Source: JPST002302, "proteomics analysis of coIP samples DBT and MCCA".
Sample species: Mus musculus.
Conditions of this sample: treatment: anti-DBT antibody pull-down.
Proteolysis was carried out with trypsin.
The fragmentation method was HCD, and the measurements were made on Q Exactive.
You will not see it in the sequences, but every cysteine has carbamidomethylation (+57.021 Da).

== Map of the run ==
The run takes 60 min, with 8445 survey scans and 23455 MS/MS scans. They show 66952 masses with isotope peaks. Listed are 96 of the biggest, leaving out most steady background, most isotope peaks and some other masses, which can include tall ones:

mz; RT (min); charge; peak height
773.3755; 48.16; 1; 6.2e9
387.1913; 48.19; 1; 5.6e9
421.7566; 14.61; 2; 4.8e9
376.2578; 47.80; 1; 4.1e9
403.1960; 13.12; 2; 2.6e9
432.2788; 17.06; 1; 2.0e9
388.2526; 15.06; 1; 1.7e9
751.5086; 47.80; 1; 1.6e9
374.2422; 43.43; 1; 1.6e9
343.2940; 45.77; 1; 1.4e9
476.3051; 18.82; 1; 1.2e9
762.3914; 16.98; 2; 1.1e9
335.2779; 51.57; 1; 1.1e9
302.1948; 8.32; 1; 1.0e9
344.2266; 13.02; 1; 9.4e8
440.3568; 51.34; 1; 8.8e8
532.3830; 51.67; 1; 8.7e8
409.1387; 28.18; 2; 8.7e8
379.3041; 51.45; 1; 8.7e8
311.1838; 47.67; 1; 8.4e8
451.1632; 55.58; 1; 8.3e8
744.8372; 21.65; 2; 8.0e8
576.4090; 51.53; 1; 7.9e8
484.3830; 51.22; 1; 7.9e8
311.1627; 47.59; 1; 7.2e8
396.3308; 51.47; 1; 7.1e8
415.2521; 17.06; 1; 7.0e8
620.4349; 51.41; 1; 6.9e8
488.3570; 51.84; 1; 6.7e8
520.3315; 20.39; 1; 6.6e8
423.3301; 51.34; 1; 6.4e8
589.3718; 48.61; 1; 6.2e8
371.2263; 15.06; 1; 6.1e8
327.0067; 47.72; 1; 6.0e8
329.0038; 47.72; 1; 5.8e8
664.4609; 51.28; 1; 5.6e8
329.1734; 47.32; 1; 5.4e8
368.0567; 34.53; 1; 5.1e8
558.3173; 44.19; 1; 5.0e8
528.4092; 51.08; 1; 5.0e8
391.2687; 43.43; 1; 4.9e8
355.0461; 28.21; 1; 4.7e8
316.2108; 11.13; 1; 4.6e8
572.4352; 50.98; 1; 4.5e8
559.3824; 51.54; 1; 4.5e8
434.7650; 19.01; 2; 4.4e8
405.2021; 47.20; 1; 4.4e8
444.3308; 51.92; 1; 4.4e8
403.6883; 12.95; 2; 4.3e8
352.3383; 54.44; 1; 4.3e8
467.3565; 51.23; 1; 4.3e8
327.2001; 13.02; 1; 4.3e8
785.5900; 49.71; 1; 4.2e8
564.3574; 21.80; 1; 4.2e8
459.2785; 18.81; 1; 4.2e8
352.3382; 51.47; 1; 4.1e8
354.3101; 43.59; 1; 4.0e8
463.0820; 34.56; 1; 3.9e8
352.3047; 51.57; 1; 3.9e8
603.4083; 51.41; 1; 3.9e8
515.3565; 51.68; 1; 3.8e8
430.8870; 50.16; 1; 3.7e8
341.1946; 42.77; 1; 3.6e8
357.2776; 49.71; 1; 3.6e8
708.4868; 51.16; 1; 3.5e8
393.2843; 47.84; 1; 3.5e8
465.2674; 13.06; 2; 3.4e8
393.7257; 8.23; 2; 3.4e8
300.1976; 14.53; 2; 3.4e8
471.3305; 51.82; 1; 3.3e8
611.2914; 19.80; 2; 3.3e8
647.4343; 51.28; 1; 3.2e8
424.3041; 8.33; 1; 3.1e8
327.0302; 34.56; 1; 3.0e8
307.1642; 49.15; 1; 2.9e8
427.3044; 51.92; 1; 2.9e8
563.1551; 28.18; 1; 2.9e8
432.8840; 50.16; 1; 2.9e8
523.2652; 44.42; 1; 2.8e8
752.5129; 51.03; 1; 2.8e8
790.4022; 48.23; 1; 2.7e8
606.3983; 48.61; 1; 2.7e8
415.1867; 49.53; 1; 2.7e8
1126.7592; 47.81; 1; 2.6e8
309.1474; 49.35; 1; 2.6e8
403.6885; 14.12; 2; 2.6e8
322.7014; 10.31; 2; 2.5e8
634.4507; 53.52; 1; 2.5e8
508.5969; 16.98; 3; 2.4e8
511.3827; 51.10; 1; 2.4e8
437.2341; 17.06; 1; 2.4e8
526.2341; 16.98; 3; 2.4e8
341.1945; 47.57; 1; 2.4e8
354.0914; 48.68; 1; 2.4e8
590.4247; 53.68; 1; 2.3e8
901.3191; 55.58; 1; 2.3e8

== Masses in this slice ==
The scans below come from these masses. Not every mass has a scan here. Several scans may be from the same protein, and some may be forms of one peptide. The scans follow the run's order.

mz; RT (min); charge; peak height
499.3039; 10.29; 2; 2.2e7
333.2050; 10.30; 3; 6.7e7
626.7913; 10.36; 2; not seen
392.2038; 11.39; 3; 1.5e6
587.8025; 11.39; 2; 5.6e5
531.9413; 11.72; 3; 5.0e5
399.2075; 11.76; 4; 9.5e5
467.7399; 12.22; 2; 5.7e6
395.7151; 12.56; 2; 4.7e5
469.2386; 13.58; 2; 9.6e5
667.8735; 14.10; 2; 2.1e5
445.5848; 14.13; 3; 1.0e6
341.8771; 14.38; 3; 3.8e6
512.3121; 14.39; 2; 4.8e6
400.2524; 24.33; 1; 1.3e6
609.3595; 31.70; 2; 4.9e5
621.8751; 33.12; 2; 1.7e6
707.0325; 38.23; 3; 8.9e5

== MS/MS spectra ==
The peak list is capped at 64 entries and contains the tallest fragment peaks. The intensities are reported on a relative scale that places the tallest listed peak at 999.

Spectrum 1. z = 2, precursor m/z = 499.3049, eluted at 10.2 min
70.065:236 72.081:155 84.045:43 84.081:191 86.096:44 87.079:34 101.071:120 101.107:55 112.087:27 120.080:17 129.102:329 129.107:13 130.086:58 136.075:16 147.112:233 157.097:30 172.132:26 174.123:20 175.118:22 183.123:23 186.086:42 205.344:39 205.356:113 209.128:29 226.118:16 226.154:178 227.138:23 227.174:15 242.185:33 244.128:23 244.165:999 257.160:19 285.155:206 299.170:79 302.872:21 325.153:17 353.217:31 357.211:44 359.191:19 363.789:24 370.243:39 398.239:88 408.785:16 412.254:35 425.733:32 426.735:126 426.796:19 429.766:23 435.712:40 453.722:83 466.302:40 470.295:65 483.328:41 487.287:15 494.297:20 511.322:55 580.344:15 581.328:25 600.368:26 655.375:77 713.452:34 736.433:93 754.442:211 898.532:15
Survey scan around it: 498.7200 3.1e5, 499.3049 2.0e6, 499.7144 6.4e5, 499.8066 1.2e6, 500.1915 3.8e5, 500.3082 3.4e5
Fragment annotation:
| m/z | ion |
|---|---|
| 147.112 | y1 +K |
| 244.165 | y2 +P |
| 359.191 | y3 +D |
| 487.287 | y4 +K |
| 600.368 | y5 +L |
| 713.452 | y6 +L |
| 898.532 | y8 +GQ |
| 157.097 | b2 +VG |
| 285.155 | b3 +Q |
| 398.239 | b4 +L |
| 511.322 | b5 +L |
| 754.442 | b7 +KD |
| 130.086 | y1-NH3 |
| 226.154 | y2-H2O |
| 227.138 | y2-NH3 |
| 412.254 | y7-H2O^2+ |
| 494.297 | b5-NH3 |
| 736.433 | b7-H2O |
| 129.102 | a2 |
| 257.160 | a3 |
| 370.243 | a4 |
| 483.328 | a5 |
| 186.086 | internal GQ |
| 227.174 | internal LL |
| 242.185 | internal LK |
| 244.128 | internal KD |
| 299.170 | internal GQL |
| 357.211 | internal LKD |
| 470.295 | internal LLKD |
| 70.065 | P immonium |
| 72.081 | V immonium |
| 84.045 | Q-NH3 immonium |
| 84.081 | K-NH3 immonium |
| 86.096 | L/I immonium |
| 101.071 | Q immonium |
| 101.107 | K immonium |
Candidate: VGQLLKDPK
Confidence in the match: 0.99
Protein: ATP synthase peripheral stalk subunit OSCP, mitochondrial (Atp5po, Q9DB20)

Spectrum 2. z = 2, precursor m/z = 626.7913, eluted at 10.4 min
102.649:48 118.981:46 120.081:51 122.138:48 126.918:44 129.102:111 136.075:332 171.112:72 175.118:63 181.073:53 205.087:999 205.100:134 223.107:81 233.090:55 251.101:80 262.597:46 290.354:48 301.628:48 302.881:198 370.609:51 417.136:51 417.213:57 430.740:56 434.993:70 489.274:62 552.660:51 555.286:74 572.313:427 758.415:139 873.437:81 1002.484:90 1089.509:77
Fragment annotation:
| m/z | ion |
|---|---|
| 175.118 | y1 +R |
| 572.313 | y5 |
| 758.415 | y7 +SV |
| 873.437 | y8 +N[Deamidated] |
| 1002.484 | y9 +E |
| 1089.509 | y10 +S |
| 251.101 | b2 +YS |
| 555.286 | y5-NH3 |
| 233.090 | b2-H2O |
| 223.107 | a2 |
| 136.075 | Y immonium |
Candidate: YSEN[Deamidated]SVPATQR
Confidence in the match: 0.99
Protein: Gene model 561, (NCBI) (Smim26, Q3V460)

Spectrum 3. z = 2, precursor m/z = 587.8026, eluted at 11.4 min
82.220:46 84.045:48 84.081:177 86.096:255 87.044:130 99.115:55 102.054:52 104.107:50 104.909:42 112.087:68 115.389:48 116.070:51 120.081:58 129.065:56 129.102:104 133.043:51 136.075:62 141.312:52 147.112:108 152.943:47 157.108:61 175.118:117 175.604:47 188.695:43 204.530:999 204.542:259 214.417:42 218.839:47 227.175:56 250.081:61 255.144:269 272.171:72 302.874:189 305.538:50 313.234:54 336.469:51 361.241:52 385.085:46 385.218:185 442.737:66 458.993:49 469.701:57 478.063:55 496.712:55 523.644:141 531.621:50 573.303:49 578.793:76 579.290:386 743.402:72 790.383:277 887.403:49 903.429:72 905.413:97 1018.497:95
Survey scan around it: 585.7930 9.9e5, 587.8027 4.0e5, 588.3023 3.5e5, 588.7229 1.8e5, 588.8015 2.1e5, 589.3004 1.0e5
Fragment annotation:
| m/z | ion |
|---|---|
| 175.118 | y1 +R |
| 272.171 | y2 +P |
| 790.383 | y7 |
| 905.413 | y8 +D |
| 1018.497 | y9 +L |
| 385.218 | b3 +RLD |
| 573.303 | b5 +TS |
| 743.402 | b7 +LG |
| 903.429 | b8 +C |
| 157.108 | y1-H2O |
| 255.144 | y2-NH3 |
| 887.403 | y8-H2O |
| 578.793 | prec-H2O^2+ |
| 579.290 | prec-NH3^2+ |
| 86.096 | L/I immonium |
| 112.087 | R-NH3 immonium |
| 133.043 | C(cam) immonium |
Candidate: RLDTSLGCPR
Confidence in the match: 0.99
Protein: Methionine-R-sulfoxide reductase B2, mitochondrial (Msrb2, Q78J03)

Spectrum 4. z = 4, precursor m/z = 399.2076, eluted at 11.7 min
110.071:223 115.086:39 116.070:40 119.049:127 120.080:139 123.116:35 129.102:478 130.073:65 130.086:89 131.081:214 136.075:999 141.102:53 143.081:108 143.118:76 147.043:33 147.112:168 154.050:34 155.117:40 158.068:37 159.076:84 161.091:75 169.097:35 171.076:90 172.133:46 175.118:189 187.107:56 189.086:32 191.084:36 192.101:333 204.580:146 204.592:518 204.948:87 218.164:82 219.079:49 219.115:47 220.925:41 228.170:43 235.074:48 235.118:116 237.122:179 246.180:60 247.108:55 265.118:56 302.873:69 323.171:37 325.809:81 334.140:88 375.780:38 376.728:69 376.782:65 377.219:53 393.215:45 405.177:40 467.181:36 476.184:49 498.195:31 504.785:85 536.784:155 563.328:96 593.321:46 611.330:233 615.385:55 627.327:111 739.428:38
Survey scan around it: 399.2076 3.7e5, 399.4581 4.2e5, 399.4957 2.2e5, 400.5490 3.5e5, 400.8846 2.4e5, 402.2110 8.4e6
Fragment annotation:
| m/z | ion |
|---|---|
| 147.112 | y1 +K |
| 246.180 | y2 +V |
| 377.219 | y3 +M |
| 611.330 | y5 +PH |
| 739.428 | y6 +K |
| 536.784 | y9^2+ +SM[Oxidation]V |
| 265.118 | b2 +YT |
| 129.102 | y1-H2O |
| 130.086 | y1-NH3 |
| 228.170 | y2-H2O |
| 504.785 | y9-CH4SO^2+ |
| 247.108 | b2-H2O |
| 334.140 | b3-H2O |
| 405.177 | b4-H2O |
| 237.122 | a2 |
| 110.071 | H immonium |
| 136.075 | Y immonium |
Candidate: YTSAVSM[Oxidation]VKPHMVK
Confidence in the match: 0.99
Protein: Coenzyme Q-binding protein COQ10 homolog B, mitochondrial (Coq10a, E9Q3H6)

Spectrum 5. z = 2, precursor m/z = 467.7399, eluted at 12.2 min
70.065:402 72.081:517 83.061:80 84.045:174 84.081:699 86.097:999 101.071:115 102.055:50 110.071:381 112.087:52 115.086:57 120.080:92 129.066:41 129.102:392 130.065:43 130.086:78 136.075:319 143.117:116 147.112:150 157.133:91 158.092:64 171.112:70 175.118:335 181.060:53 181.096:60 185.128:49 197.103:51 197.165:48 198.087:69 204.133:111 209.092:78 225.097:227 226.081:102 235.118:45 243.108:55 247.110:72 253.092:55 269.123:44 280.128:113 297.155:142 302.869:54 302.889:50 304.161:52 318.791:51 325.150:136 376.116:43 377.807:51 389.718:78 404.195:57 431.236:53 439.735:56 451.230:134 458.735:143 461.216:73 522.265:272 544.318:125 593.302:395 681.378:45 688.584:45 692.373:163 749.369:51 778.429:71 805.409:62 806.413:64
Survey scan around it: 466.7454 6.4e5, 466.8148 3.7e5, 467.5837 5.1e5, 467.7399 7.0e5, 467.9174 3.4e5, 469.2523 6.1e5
Fragment annotation:
| m/z | ion |
|---|---|
| 175.118 | y1 +R |
| 304.161 | y2 +E |
| 451.230 | y3 +F |
| 522.265 | y4 +A |
| 593.302 | y5 +A |
| 297.155 | y5^2+ |
| 692.373 | y6 +V |
| 806.413 | y7 +N |
| 243.108 | b2 +QN |
| 158.092 | y1-NH3 |
| 225.097 | b2-H2O |
| 226.081 | b2-NH3 |
| 325.150 | b3-NH3 |
| 101.071 | a1 |
| 458.735 | prec-H2O^2+ |
| 72.081 | V immonium |
| 84.045 | E-H2O immonium |
| 102.055 | E immonium |
| 112.087 | R-NH3 immonium |
| 120.080 | F immonium |
Candidate: QNVAAFER
Confidence in the match: 0.99
Protein: Coenzyme Q-binding protein COQ10 homolog B, mitochondrial (Coq10a, E9Q3H6)

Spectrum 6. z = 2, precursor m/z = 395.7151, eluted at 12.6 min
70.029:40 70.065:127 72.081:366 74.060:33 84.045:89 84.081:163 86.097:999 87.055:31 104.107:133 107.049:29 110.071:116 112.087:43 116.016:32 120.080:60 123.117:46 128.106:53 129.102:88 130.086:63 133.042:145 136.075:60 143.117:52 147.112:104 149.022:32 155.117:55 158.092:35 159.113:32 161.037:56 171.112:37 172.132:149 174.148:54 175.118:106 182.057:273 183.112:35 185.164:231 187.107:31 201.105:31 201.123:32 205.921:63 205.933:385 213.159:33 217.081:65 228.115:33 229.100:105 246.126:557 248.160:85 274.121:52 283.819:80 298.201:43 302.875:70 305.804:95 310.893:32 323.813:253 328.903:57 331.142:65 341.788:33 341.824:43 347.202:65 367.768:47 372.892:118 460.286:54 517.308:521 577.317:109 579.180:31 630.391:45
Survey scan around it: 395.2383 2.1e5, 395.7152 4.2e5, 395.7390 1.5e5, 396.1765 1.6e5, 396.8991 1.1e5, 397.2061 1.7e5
Fragment annotation:
| m/z | ion |
|---|---|
| 175.118 | y1 +R |
| 347.202 | y3 +AT |
| 460.286 | y4 +I |
| 517.308 | y5 +G |
| 630.391 | y6 +L |
| 274.121 | b2 +CL |
| 331.142 | b3 +G |
| 158.092 | y1-NH3 |
| 133.042 | a1 |
| 246.126 | a2 |
| 74.060 | T immonium |
| 86.097 | L/I immonium |
| 112.087 | R-NH3 immonium |
Candidate: CLGIATR
Confidence in the match: 0.95
Protein: Protein-glutamine gamma-glutamyltransferase E (Tgm6, Q8BM11)

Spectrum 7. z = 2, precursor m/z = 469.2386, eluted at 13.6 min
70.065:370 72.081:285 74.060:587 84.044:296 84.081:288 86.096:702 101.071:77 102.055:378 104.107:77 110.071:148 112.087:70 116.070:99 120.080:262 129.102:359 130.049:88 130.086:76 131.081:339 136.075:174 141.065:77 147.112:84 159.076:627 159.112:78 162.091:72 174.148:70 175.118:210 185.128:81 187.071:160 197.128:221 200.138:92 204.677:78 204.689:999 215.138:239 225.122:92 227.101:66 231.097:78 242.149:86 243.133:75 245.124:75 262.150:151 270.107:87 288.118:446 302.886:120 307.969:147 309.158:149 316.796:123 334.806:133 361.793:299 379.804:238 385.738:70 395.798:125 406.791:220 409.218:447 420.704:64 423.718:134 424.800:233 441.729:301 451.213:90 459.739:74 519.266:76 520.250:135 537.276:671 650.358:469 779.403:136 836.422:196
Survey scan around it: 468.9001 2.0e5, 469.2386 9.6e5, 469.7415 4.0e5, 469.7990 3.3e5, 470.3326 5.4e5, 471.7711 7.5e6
Fragment annotation:
| m/z | ion |
|---|---|
| 175.118 | y1 +R |
| 262.150 | y2 +S |
| 409.218 | y3 +F |
| 537.276 | y4 +Q |
| 650.358 | y5 +I |
| 779.403 | y6 +E |
| 836.422 | y7 +G |
| 159.076 | b2 +TG |
| 288.118 | b3 +E |
| 245.124 | y2-NH3 |
| 519.266 | y4-H2O |
| 520.250 | y4-NH3 |
| 141.065 | b2-H2O |
| 270.107 | b3-H2O |
| 74.060 | a1 |
| 131.081 | a2 |
| 187.071 | internal GE |
| 215.138 | internal EI-CO |
| 225.122 | internal EI-H2O |
| 242.149 | internal IQ |
| 243.133 | internal EI |
| 84.044 | E-H2O immonium |
| 86.096 | L/I immonium |
| 101.071 | Q immonium |
| 102.055 | E immonium |
| 112.087 | R-NH3 immonium |
| 120.080 | F immonium |
Candidate: TGEIQFSR
Confidence in the match: 0.99
Protein: Desmoglein-4 (Dsg4, Q7TMD7)

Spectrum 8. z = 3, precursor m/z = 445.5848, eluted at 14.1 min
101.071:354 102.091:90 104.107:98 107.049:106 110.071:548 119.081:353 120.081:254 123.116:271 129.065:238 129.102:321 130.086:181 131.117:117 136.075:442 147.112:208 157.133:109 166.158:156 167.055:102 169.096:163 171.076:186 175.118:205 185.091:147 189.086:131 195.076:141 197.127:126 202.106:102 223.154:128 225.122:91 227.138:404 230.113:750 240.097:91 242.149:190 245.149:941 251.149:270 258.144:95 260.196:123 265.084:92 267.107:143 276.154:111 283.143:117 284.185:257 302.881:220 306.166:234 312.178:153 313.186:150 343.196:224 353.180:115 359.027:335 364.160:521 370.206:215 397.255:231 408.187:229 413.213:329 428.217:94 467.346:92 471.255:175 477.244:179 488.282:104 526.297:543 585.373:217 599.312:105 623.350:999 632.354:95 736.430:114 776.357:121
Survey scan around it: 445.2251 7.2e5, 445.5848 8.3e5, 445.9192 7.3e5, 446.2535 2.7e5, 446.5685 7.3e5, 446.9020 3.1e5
Fragment annotation:
| m/z | ion |
|---|---|
| 147.112 | y1 +K |
| 260.196 | y2 +I |
| 397.255 | y3 +H |
| 526.297 | y4 +E |
| 623.350 | y5 +P |
| 312.178 | y5^2+ |
| 736.430 | y6 +L |
| 230.113 | b2 +TQ |
| 343.196 | b3 +I |
| 471.255 | b4 +Q |
| 599.312 | b5 +Q |
| 129.102 | y1-H2O |
| 130.086 | y1-NH3 |
| 364.160 | internal PEH |
| 370.206 | internal QIQ |
| 477.244 | internal LPEH |
| 101.071 | Q immonium |
| 110.071 | H immonium |
Candidate: TQIQQLPEHIK
Confidence in the match: 0.99
Protein: Small ribosomal subunit protein uS10m (Mrps10, Q80ZK0)

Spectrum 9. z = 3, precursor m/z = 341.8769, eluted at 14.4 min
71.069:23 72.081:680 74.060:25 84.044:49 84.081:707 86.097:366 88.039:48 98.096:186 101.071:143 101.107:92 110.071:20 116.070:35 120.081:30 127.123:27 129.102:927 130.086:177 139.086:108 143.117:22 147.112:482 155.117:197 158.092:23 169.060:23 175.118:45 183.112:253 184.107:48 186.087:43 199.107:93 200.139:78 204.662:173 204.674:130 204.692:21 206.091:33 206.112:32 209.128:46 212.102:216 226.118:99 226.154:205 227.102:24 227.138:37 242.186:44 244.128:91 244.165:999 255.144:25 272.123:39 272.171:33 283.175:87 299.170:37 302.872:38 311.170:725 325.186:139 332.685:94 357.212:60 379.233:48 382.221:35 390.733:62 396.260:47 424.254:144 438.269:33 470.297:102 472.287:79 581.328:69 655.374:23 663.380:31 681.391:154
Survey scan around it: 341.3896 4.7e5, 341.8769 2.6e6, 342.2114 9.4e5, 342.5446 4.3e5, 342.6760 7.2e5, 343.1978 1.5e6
Relative to scan 1, the neutral mass is about 26.01 Da heavier. The peaks in common include that scan's y1 and y2. Shifted by that mass: scan 1's b2 to 183.112, b3 to 311.170, b4 to 424.254.
Fragment annotation:
| m/z | ion |
|---|---|
| 147.112 | y1 +K |
| 74.060 | y1^2+ |
| 244.165 | y2 +P |
| 183.112 | b2 +[Delta:H(2)C(2)]-VG |
| 311.170 | b3 +Q |
| 424.254 | b4 +L |
| 390.733 | b7^2+ +LKD |
| 129.102 | y1-H2O |
| 130.086 | y1-NH3 |
| 226.154 | y2-H2O |
| 227.138 | y2-NH3 |
| 382.221 | b7-NH3^2+ |
| 98.096 | a1 |
| 155.117 | a2 |
| 283.175 | a3 |
| 396.260 | a4 |
| 158.092 | internal GQ-CO |
| 186.087 | internal GQ |
| 242.186 | internal LK |
| 244.128 | internal KD |
| 299.170 | internal GQL |
| 357.212 | internal LKD |
| 470.297 | internal LLKD |
| 72.081 | V immonium |
| 84.044 | Q-NH3 immonium |
| 84.081 | K-NH3 immonium |
| 86.097 | L/I immonium |
| 88.039 | D immonium |
| 101.071 | Q immonium |
| 101.107 | K immonium |
Candidate: [Delta:H(2)C(2)]-VGQLLKDPK
Confidence in the match: 0.90
Protein: ATP synthase peripheral stalk subunit OSCP, mitochondrial (Atp5po, Q9DB20)

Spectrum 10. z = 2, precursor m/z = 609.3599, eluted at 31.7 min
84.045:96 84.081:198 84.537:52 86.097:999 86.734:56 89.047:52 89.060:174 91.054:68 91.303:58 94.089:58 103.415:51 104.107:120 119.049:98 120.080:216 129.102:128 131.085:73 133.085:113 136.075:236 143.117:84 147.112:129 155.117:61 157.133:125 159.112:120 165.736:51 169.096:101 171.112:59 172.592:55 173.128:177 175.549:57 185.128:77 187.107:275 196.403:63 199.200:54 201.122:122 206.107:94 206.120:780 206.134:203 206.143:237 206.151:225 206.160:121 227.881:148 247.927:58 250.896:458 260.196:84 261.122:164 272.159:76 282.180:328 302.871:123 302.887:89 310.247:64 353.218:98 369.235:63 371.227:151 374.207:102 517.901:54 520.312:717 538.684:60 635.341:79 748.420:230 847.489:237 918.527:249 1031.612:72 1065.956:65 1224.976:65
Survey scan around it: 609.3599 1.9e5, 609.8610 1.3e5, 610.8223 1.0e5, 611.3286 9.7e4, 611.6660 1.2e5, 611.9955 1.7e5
Fragment annotation:
| m/z | ion |
|---|---|
| 147.112 | y1 +K |
| 260.196 | y2 +I |
| 520.312 | y4 +PY |
| 635.341 | y5 +N[Deamidated] |
| 748.420 | y6 +L |
| 847.489 | y7 +V |
| 918.527 | y8 +A |
| 1031.612 | y9 +L |
| 187.107 | b2 +VS |
| 371.227 | b4 +LA |
| 129.102 | y1-H2O |
| 169.096 | b2-H2O |
| 282.180 | b3-H2O |
| 353.218 | b4-H2O |
| 159.112 | a2 |
| 143.117 | internal AV-CO |
| 157.133 | internal LA-CO |
| 171.112 | internal AV |
| 173.128 | internal SL-CO |
| 185.128 | internal LA |
| 201.122 | internal SL |
| 261.122 | internal PY |
| 272.159 | internal SLA |
| 374.207 | internal PYI |
| 84.081 | K-NH3 immonium |
| 86.097 | L/I immonium |
| 136.075 | Y immonium |
Candidate: VSLAVLN[Deamidated]PYIK
Confidence in the match: 0.99
Protein: ATP synthase peripheral stalk subunit OSCP, mitochondrial (Atp5po, Q9DB20)

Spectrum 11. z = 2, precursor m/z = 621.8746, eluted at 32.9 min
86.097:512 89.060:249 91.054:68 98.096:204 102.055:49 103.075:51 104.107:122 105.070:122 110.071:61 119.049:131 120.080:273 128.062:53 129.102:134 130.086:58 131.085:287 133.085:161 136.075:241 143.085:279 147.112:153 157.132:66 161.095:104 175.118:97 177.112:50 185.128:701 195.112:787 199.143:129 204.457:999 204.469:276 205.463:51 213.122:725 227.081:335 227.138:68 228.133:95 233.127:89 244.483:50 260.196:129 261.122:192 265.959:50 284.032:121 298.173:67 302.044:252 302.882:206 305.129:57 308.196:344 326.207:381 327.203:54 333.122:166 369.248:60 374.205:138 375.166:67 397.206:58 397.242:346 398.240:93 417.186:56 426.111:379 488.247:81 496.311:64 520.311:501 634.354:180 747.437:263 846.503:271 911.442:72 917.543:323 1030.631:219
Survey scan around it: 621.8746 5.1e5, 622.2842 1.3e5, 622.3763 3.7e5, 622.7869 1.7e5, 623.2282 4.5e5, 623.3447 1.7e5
Against scan 10, this peptide measures about 25.03 Da heavier. Recurring here: that scan's y1, y2 and y4.
Fragment annotation:
| m/z | ion |
|---|---|
| 147.112 | y1 +K |
| 260.196 | y2 +I |
| 520.311 | y4 +PY |
| 634.354 | y5 +N |
| 747.437 | y6 +L |
| 846.503 | y7 +V |
| 917.543 | y8 +A |
| 1030.631 | y9 +L |
| 213.122 | b2 +[Delta:H(2)C(2)]-VS |
| 326.207 | b3 +L |
| 397.242 | b4 +A |
| 496.311 | b5 +V |
| 129.102 | y1-H2O |
| 130.086 | y1-NH3 |
| 195.112 | b2-H2O |
| 308.196 | b3-H2O |
| 98.096 | a1 |
| 185.128 | a2 |
| 369.248 | a4 |
| 228.133 | internal LN |
| 233.127 | internal PY-CO |
| 261.122 | internal PY |
| 327.203 | internal VLN |
| 374.205 | internal PYI |
| 375.166 | internal NPY |
| 398.240 | internal AVLN |
| 488.247 | internal LNPY |
| 86.097 | L/I immonium |
| 136.075 | Y immonium |
Candidate: [Delta:H(2)C(2)]-VSLAVLNPYIK
Confidence in the match: 0.90
Protein: ATP synthase peripheral stalk subunit OSCP, mitochondrial (Atp5po, Q9DB20)

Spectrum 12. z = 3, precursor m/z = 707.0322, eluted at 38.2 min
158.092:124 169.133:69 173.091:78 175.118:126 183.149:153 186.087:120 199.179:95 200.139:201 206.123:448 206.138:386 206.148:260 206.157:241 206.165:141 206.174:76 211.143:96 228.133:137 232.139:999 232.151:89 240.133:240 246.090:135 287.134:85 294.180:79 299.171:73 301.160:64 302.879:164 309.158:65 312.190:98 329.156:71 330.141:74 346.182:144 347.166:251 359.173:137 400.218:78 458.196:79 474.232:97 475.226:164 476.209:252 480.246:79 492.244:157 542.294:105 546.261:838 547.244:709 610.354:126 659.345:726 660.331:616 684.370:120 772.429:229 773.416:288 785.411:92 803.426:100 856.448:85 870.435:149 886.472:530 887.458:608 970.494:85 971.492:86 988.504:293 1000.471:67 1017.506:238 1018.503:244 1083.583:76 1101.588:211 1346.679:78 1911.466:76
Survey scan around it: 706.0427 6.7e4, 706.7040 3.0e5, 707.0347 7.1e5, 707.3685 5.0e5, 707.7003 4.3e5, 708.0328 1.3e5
Fragment annotation:
| m/z | ion |
|---|---|
| 175.118 | y1 +R |
| 232.139 | y2 +G |
| 347.166 | y3 +N[Deamidated] |
| 476.209 | y4 +E |
| 547.244 | y5 +A |
| 660.331 | y6 +L |
| 773.416 | y7 +L |
| 887.458 | y8 +N |
| 1018.503 | y9 +M |
| 492.244 | b4 |
| 803.426 | b7 +PLT |
| 988.504 | b9 +AN |
| 1101.588 | b10 +L |
| 1346.679 | b12 +MN |
| 158.092 | y1-NH3 |
| 329.156 | y3-H2O |
| 330.141 | y3-NH3 |
| 458.196 | y4-H2O |
| 870.435 | y8-NH3 |
| 1000.471 | y9-H2O |
| 240.133 | b2-H2O |
| 474.232 | b4-H2O |
| 684.370 | b6-H2O |
| 785.411 | b7-H2O |
| 856.448 | b8-H2O |
| 970.494 | b9-H2O |
| 971.492 | b9-NH3 |
| 1083.583 | b10-H2O |
| 542.294 | b10-H2O^2+ |
| 173.091 | internal TA |
| 183.149 | internal PL-CO |
| 186.087 | internal AN |
| 200.139 | internal NL-CO |
| 211.143 | internal PL |
| 228.133 | internal NL |
| 246.090 | internal MN |
| 287.134 | internal TAN |
| 294.180 | internal PLT-H2O |
| 299.171 | internal ANL |
| 312.190 | internal PLT |
| 359.173 | internal NLM |
| 400.218 | internal LTAN |
| 610.354 | internal PLTANL |
Candidate: EKFSPLTANLMNLLAEN[Deamidated]GR
Confidence in the match: 0.90
Protein: ATP synthase peripheral stalk subunit OSCP, mitochondrial (Atp5po, Q9DB20)

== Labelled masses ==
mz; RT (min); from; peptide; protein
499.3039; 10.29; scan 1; VGQLLKDPK; Atp5po
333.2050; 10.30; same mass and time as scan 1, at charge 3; VGQLLKDPK; Atp5po
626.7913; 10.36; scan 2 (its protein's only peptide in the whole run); YSEN[Deamidated]SVPATQR; Smim26 (rests on one peptide)
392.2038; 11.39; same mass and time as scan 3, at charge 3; RLDTSLGCPR; Msrb2
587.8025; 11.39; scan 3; RLDTSLGCPR; Msrb2
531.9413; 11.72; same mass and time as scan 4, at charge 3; YTSAVSM[Oxidation]VKPHMVK; Coq10a
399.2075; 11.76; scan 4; YTSAVSM[Oxidation]VKPHMVK; Coq10a
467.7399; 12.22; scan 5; QNVAAFER; Coq10a
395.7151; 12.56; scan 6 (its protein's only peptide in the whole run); CLGIATR; Tgm6 (rests on one peptide)
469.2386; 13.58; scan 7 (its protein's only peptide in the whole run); TGEIQFSR; Dsg4 (rests on one peptide)
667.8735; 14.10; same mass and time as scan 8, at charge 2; TQIQQLPEHIK; Mrps10
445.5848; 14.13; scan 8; TQIQQLPEHIK; Mrps10
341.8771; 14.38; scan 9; [Delta:H(2)C(2)]-VGQLLKDPK; Atp5po
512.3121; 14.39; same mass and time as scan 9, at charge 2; [Delta:H(2)C(2)]-VGQLLKDPK; Atp5po
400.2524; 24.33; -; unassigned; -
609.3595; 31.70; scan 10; VSLAVLN[Deamidated]PYIK; Atp5po
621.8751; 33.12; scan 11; [Delta:H(2)C(2)]-VSLAVLNPYIK; Atp5po
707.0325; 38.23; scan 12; EKFSPLTANLMNLLAEN[Deamidated]GR; Atp5po

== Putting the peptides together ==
- Scans 1, 9, 10, 11 and 12: 3 peptides of ATP synthase peripheral stalk subunit OSCP, mitochondrial (Atp5po, Q9DB20). These scans cover residues 65-84 and 99-117 of its 213 residues.
- Scans 4 and 5: 2 peptides of Coenzyme Q-binding protein COQ10 homolog B, mitochondrial (Coq10a, E9Q3H6). These scans cover residues 157-170 and 228-235 of its 259 residues.